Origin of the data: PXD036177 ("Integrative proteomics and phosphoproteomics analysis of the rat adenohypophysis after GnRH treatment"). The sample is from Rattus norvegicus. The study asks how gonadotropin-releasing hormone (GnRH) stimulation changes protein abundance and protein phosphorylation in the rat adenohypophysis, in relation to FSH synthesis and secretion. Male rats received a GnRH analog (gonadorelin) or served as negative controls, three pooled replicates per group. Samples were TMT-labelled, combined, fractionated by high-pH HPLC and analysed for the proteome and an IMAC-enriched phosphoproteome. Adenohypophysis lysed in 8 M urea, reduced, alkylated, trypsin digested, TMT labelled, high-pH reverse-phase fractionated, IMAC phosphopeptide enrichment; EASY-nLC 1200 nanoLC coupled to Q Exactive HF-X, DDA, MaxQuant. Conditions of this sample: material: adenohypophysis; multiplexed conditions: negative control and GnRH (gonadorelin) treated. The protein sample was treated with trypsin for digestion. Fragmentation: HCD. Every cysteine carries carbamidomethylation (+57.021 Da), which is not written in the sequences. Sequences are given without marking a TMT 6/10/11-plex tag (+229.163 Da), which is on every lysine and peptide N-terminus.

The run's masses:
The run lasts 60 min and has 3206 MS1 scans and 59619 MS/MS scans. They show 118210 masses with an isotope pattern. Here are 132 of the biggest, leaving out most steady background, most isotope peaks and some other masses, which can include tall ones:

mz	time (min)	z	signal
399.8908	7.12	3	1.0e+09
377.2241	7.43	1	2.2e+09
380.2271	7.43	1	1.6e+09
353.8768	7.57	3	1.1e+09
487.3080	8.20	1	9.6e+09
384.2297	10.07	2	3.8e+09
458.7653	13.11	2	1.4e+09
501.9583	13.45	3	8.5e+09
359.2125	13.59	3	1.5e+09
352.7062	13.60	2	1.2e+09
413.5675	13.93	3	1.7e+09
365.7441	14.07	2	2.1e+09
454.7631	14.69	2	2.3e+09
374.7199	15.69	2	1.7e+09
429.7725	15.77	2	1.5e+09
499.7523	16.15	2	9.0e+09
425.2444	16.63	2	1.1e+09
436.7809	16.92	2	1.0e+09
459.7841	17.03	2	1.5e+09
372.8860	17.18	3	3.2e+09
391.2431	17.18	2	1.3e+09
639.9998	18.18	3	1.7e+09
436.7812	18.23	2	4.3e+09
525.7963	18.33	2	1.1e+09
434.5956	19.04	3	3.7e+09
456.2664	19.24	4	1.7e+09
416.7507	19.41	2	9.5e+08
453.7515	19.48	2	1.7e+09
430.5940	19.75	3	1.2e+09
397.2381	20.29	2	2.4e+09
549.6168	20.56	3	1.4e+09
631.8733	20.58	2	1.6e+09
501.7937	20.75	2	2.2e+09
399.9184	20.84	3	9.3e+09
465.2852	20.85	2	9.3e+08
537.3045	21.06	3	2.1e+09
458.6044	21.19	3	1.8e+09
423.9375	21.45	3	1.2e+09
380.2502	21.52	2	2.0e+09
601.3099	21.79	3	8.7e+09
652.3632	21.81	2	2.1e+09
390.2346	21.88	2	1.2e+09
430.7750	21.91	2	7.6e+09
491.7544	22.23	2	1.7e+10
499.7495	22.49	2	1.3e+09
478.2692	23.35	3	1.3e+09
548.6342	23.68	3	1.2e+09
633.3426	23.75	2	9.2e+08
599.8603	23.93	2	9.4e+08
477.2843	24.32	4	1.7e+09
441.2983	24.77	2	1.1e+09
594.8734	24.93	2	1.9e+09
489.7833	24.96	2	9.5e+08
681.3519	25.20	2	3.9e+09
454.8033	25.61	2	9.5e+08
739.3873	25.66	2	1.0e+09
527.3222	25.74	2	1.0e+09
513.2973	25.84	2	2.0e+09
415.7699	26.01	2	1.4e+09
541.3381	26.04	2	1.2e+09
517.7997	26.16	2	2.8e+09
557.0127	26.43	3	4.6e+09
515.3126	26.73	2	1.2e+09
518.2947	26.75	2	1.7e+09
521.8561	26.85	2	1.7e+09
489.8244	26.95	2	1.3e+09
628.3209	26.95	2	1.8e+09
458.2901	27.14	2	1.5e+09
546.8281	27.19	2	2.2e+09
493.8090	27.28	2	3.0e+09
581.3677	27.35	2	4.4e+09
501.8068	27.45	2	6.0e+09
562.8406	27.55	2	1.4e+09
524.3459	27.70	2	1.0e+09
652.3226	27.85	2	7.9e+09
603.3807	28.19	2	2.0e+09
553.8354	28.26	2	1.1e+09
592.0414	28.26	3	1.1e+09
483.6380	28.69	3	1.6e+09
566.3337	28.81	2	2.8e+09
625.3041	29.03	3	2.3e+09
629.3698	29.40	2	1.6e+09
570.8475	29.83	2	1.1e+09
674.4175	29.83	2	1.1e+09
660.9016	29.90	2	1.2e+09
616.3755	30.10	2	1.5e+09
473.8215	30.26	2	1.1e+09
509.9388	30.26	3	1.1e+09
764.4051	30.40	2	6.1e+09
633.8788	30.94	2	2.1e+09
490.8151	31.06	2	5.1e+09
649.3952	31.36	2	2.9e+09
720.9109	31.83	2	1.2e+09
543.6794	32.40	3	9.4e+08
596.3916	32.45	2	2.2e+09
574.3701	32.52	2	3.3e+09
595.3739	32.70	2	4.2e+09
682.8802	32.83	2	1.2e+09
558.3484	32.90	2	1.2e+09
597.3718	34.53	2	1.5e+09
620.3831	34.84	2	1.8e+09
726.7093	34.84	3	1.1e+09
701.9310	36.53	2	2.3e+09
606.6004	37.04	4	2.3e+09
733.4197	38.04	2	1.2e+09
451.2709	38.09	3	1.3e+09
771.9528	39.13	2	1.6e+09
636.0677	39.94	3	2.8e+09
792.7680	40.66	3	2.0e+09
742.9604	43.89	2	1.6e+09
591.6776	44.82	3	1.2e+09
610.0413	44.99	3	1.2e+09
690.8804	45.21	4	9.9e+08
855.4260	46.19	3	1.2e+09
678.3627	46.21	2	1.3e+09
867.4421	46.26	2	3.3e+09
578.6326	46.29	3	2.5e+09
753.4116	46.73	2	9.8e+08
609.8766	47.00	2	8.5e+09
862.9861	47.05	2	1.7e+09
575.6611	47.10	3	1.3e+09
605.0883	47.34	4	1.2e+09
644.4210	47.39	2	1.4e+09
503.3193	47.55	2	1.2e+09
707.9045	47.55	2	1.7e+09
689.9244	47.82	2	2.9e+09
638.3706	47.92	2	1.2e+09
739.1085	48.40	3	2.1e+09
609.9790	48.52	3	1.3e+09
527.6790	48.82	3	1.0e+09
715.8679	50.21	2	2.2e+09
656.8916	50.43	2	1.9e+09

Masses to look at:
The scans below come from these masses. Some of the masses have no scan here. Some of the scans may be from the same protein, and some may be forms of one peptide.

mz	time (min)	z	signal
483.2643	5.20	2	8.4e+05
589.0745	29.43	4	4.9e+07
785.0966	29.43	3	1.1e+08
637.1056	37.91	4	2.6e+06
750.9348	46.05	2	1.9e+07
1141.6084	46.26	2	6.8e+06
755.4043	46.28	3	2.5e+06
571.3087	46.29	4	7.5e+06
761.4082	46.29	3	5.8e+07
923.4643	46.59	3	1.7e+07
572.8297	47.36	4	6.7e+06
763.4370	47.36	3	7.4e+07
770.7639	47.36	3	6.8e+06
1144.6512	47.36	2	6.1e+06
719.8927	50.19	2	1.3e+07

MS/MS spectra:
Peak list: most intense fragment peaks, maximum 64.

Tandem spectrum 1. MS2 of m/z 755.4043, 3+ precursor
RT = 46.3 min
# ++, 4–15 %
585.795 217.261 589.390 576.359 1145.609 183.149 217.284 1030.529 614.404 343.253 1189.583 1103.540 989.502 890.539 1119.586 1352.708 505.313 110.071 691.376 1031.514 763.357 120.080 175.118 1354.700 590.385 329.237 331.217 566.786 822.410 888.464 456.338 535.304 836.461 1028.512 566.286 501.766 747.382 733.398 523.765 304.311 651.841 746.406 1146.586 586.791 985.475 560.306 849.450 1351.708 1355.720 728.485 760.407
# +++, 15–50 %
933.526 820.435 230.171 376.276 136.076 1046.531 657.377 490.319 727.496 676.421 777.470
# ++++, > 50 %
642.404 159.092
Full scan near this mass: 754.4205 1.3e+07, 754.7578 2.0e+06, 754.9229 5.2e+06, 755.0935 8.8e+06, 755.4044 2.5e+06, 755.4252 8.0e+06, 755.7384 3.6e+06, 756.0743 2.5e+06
Peak labels: 136.076 imm. Y; 159.092 imm. W; 230.171 cleaved tag; 331.217 b1; 376.276 y1; 505.313 y2; 523.765 y9++; 576.359 y3; 657.377 b5; 691.376 y4; 760.407 y5; 820.435 b6; 888.464 y7; 933.526 b7; 989.502 y8; 1028.512 y9-H2O; 1046.531 y9; 1119.586 b8; 1145.609 y10
Best match: TPSAAYLWVGTGAS[Dehydrated]DAEK
Chance of being right: 0.40
Competing matches: TPSAAYLWVGT[Dehydrated]GASDAEK (0.35); TPSAAYLWVGTGASD[Dehydrated]AEK (0.10)
The doubt is over which residue is modified.
From: Gelsolin (Gsn, Q68FP1)

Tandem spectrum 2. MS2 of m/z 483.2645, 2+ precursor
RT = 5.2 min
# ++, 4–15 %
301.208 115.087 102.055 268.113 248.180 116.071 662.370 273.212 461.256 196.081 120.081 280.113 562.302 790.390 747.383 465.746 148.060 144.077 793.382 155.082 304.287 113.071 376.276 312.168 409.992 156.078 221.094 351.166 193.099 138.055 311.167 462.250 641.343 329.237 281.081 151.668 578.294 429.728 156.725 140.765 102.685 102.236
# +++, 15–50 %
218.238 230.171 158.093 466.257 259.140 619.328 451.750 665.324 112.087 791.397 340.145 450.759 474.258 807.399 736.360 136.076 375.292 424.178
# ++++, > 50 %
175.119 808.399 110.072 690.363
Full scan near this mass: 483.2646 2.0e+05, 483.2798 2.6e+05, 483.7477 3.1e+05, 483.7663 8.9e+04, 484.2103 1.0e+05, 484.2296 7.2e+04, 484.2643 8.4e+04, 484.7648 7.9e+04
Peak labels: 112.087 imm. R-NH3; 158.093 y1-NH3; 175.119 y1; 230.171 cleaved tag; 259.140 y2-NH3; 273.212 a1; 301.208 b1; 474.258 precursor-H2O++; 562.302 b4; 578.294 y6; 619.328 b5; 662.370 a6; 665.324 y7; 690.363 b6; 791.397 b7
Best match: ASSSGATR
Chance of being right: 0.80
From: Gelsolin (Gsn, Q68FP1), if the peptide is right

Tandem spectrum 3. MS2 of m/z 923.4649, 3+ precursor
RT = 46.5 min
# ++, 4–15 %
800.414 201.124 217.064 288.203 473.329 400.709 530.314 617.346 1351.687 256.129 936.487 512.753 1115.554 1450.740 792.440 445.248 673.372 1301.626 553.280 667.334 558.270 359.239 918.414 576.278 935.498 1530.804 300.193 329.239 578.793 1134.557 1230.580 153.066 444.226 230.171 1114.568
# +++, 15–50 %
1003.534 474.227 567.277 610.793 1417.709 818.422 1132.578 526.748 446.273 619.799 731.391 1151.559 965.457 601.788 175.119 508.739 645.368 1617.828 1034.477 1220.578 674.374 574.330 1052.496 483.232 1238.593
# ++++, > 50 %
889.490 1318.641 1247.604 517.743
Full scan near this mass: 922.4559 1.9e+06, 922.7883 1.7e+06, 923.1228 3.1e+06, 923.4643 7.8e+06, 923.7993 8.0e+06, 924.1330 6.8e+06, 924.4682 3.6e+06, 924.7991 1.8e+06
Peak labels: 175.119 y1; 201.124 int(SL); 230.171 cleaved tag; 288.203 y2; 300.193 int(VSL); 329.239 b1; 359.239 y3; 444.226 int(PFAQ); 445.248 y8++; 446.273 y4; 530.314 b3; 574.330 y5; 617.346 b4; 645.368 y6; 674.374 b5; 731.391 b6; 792.440 y7; 800.414 b7-H2O; 818.422 b7; 889.490 y8; 965.457 b8; 1003.534 y9; 1034.477 b9-H2O; 1052.496 b9; 1114.568 y10-H2O; 1115.554 y10-NH3; 1132.578 y10; 1151.559 b10; 1220.578 y24++; 1230.580 y11-NH3; 1238.593 b11; 1247.604 y11; 1301.626 y12-NH3; 1318.641 y12; 1351.687 b12; 1417.709 y13; 1450.740 b13; 1530.804 y14; 1617.828 y15
Best match: VSNSGGSM[Oxidation]SVSLVADENPFAQSALR
Chance of being right: 0.99
From: Gelsolin (Gsn, Q68FP1)

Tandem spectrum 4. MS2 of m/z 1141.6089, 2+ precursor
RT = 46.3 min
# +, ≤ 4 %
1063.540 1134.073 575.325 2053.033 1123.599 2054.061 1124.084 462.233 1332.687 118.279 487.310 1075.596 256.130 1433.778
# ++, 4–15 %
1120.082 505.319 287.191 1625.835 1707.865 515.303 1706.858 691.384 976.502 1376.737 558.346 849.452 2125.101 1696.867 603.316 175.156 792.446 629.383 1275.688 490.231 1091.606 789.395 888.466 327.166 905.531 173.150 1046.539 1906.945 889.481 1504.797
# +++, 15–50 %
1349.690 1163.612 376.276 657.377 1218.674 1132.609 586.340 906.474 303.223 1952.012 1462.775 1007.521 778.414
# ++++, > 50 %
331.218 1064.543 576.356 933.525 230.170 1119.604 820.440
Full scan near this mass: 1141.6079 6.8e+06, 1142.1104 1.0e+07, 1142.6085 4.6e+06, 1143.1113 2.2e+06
Peak labels: 230.170 cleaved tag; 256.130 int(PSA); 303.223 a1; 327.166 int(PSAA); 331.218 b1; 376.276 y1; 487.310 a3; 490.231 int(PSAAY); 505.319 y2; 515.303 b3; 558.346 y3-H2O; 576.356 y3; 586.340 b4; 603.316 int(PSAAYL); 629.383 a5; 657.377 b5; 691.384 y4; 778.414 y5; 792.446 a6; 820.440 b6; 849.452 y6; 888.466 y7-H2O; 905.531 a7; 906.474 y7; 933.525 b7; 976.502 y17++; 1007.521 y8; 1046.539 y9-H2O; 1064.543 y9; 1091.606 a8; 1119.604 b8; 1132.609 precursor-H2O++; 1163.612 y10; 1218.674 b9; 1275.688 b10; 1349.690 y11; 1376.737 b11; 1462.775 y12; 1504.797 b13; 1625.835 y13; 1696.867 y14; 1706.858 b15; 1707.865 b15 iso1; 1906.945 b17; 1952.012 y17
Best match: TPSAAYLWVGTGASDAEK
Chance of being right: 0.99
From: Gelsolin (Gsn, Q68FP1)

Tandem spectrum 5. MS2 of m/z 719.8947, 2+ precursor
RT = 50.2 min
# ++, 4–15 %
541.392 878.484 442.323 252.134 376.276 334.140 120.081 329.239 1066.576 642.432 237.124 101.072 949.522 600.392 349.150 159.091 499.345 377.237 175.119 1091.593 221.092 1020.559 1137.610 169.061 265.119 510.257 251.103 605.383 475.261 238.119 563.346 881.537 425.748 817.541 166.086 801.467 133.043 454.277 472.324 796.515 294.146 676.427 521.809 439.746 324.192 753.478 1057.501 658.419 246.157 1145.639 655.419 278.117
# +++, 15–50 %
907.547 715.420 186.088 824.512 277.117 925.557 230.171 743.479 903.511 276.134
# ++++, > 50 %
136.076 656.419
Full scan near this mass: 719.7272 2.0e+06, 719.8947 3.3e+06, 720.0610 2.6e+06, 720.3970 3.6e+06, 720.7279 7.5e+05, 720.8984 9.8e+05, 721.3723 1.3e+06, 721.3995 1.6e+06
Peak labels: 101.072 imm. Q; 120.081 imm. F; 136.076 imm. Y; 166.086 y1; 186.088 int(GQ); 221.092 int(YG); 230.171 cleaved tag; 237.124 int(TY-CO); 265.119 int(TY); 276.134 y2-H2O; 277.117 y2-NH3; 294.146 y2; 329.239 b1; 334.140 y3-NH3; 349.150 int(YGQ); 442.323 b2; 541.392 b3; 656.419 b4; 753.478 b5; 796.515 a6; 824.512 b6; 907.547 b7-H2O; 925.557 b7; 1145.639 b9
Best match: VLVDPATYGQF
Chance of being right: 0.99
From: Gelsolin (Gsn, Q68FP1)

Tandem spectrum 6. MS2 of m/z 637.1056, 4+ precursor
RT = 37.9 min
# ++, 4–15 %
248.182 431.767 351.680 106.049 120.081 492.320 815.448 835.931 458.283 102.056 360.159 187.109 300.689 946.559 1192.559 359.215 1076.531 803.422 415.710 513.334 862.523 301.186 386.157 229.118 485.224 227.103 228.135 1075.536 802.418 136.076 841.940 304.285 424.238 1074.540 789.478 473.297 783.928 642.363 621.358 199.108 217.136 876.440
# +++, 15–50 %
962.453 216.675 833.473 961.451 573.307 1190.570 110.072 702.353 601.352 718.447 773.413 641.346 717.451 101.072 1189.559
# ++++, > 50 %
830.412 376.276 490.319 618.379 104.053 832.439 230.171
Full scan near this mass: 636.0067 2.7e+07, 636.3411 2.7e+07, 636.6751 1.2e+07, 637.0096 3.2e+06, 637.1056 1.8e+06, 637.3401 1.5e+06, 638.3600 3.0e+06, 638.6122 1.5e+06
Peak labels: nothing assigned
Best match: no reliable match

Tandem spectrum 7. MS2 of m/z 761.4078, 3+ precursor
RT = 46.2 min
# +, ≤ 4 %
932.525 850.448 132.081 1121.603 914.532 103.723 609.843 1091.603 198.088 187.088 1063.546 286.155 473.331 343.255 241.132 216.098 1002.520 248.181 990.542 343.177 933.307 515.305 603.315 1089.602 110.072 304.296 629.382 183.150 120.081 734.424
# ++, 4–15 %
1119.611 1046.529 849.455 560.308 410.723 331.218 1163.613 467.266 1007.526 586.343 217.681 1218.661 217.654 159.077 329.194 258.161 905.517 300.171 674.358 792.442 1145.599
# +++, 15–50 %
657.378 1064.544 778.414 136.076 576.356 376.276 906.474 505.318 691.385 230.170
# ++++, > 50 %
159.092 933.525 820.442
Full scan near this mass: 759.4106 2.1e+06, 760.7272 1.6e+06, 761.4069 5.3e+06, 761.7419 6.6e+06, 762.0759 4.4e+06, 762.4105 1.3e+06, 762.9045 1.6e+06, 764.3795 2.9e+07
Same neutral mass as scan 4, in a different charge state and at about the same time. Shared peaks include that scan's y3, y4, y5, y6, y7, y8, y9 and y10.
Peak labels: 136.076 imm. Y; 159.077 int(SA); 159.092 imm. W; 198.088 int(GTG-H2O); 216.098 int(GTG); 230.170 cleaved tag; 258.161 int(WV-CO); 286.155 int(WV); 300.171 int(LW); 331.218 b1; 343.177 int(WVG); 376.276 y1; 505.318 y2; 515.305 b3; 576.356 y3; 586.343 b4; 603.315 int(PSAAYL); 629.382 a5; 657.378 b5; 674.358 y4-NH3; 691.385 y4; 778.414 y5; 792.442 a6; 820.442 b6; 849.455 y6; 906.474 y7; 933.525 b7; 1007.526 y8; 1046.529 y9-H2O; 1064.544 y9; 1091.603 a8; 1119.611 b8; 1145.599 y10-H2O; 1163.613 y10
Best match: TPSAAYLWVGTGASDAEK
Chance of being right: 0.99
From: Gelsolin (Gsn, Q68FP1)

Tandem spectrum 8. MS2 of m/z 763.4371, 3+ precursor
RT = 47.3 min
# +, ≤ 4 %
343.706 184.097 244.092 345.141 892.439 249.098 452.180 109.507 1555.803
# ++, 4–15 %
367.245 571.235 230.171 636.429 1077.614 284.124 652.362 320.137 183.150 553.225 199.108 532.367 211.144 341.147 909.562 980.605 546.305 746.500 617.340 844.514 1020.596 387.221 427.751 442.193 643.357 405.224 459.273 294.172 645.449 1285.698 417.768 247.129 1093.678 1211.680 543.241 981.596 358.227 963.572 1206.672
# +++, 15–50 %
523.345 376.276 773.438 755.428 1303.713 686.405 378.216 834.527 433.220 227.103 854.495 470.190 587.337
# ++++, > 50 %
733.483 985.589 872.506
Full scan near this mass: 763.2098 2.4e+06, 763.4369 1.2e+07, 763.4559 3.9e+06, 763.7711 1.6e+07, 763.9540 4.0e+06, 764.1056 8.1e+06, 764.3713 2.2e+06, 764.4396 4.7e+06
Peak labels: 183.150 int(LP-CO); 199.108 int(TP); 211.144 int(LP); 227.103 int(PE); 230.171 cleaved tag; 244.092 int(EGG); 284.124 int(PEG); 341.147 int(PEGG); 345.141 int(GGET); 358.227 b1; 367.245 y4++; 376.276 y1; 417.768 y5++; 459.273 b2; 470.190 int(PEGGE); 523.345 y2; 571.235 int(PEGGET); 587.337 b3; 636.429 y3; 643.357 y10-H2O++; 652.362 y10++; 686.405 b4; 733.483 y4; 755.428 b5-H2O; 773.438 b5; 834.527 y5; 844.514 a6; 854.495 b6-H2O; 872.506 b6; 963.572 y6; 985.589 b7; 1020.596 y7; 1077.614 y8; 1206.672 y9; 1211.680 b9; 1285.698 y10-H2O; 1303.713 y10; 1555.803 b13
Best match: QTQVSVLPEGGETPLFK
Chance of being right: 0.99
From: Gelsolin (Gsn, Q68FP1)

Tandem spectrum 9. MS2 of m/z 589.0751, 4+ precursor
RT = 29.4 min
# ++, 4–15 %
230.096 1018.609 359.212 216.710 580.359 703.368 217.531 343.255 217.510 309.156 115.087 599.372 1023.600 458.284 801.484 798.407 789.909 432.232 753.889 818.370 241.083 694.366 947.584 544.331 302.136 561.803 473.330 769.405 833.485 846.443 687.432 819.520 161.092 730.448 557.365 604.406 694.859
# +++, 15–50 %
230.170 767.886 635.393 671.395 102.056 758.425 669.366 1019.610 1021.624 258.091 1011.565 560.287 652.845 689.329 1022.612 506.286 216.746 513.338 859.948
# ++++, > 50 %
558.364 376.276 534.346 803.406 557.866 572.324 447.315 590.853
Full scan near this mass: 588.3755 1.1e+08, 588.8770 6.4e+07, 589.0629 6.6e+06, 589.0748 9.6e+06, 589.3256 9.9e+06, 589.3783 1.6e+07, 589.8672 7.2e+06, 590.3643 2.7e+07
Peak labels: 102.056 imm. E; 230.170 cleaved tag; 302.136 int(TEA); 376.276 y1; 432.232 b2; 447.315 y2; 534.346 y3; 560.287 b3; 635.393 y4; 652.845 b7++; 689.329 b4; 694.366 b8-H2O++; 694.859 b8-NH3++; 703.368 b8++; 767.886 b9++; 803.406 b10++; 818.370 b5; 819.520 y6; 859.948 b11++
Best match: DSQEEEKTEALTSAK
Chance of being right: 0.99
From: Gelsolin (Gsn, Q68FP1)

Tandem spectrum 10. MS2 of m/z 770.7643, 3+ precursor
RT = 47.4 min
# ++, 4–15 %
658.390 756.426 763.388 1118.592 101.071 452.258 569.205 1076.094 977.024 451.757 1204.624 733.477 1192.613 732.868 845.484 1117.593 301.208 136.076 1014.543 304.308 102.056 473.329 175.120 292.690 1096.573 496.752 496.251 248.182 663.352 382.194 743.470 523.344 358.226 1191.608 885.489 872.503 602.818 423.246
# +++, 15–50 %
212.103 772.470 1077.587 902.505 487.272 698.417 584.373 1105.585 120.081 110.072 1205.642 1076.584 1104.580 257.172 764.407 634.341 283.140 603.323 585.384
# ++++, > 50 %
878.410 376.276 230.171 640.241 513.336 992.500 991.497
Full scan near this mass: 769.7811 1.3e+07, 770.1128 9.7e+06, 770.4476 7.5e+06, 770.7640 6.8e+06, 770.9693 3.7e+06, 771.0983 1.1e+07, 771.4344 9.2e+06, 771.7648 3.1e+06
Peak labels: nothing assigned
Best match: unassigned

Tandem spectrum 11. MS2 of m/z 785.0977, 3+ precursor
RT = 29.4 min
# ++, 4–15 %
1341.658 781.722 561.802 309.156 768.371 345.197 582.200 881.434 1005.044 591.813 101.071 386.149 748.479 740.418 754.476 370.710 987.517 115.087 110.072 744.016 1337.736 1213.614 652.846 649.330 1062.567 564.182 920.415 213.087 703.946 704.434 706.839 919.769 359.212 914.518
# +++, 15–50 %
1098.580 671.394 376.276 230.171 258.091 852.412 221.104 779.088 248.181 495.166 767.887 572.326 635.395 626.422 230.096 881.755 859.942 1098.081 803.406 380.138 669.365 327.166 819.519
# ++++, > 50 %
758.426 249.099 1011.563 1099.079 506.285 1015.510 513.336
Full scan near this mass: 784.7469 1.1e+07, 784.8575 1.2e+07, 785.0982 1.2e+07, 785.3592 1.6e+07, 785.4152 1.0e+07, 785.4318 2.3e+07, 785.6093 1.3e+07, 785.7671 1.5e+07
The same neutral mass as scan 9, in a different charge state and at about the same time. Recurring here: that scan's b7++, b9++, b10++, b11++, y1, y4 and y6.
Peak labels: 101.071 imm. Q; 230.171 cleaved tag; 345.197 b1; 376.276 y1; 635.395 y4; 652.846 b7++; 703.946 y9++; 748.479 y5; 767.887 b9++; 779.088 precursor-H2O+++; 803.406 b10++; 819.519 y6; 859.942 b11++; 1005.044 y14++
Best match: DSQEEEKTEALTSAK
Chance of being right: 0.99
From: Gelsolin (Gsn, Q68FP1)
Likely co-fragmented peptide: EVNVSPCPTQPCQLHK (3+), giving 513.336 y2; 572.326 b3; 626.422 y3; 671.394 b4; 754.476 y4; 758.426 b5; 1011.563 y6; 1015.510 b7; 1213.614 b9

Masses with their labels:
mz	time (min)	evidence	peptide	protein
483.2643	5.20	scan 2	ASSSGATR (uncertain)	Gsn, if the peptide is right
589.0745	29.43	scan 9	DSQEEEKTEALTSAK	Gsn
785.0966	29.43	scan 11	DSQEEEKTEALTSAK	Gsn
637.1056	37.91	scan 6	unknown	-
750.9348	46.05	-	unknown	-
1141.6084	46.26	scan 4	TPSAAYLWVGTGASDAEK	Gsn
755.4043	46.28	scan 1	TPSAAYLWVGTGAS[Dehydrated]DAEK (site uncertain)	Gsn
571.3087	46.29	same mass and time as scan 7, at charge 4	TPSAAYLWVGTGASDAEK	Gsn
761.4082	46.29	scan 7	TPSAAYLWVGTGASDAEK	Gsn
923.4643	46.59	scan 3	VSNSGGSM[Oxidation]SVSLVADENPFAQSALR	Gsn
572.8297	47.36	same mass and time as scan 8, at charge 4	QTQVSVLPEGGETPLFK	Gsn
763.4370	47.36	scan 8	QTQVSVLPEGGETPLFK	Gsn
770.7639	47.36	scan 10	unknown	-
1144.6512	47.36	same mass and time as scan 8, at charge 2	QTQVSVLPEGGETPLFK	Gsn
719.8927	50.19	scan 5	VLVDPATYGQF	Gsn

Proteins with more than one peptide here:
- Scans 1, 3, 4, 5, 7, 8, 9 and 11: 5 peptides of Gelsolin (Gsn, Q68FP1). These scans cover residues 301-325, 372-388, 456-466, 596-613 and 712-726 of its 780 residues. Scan 2 may belong here too.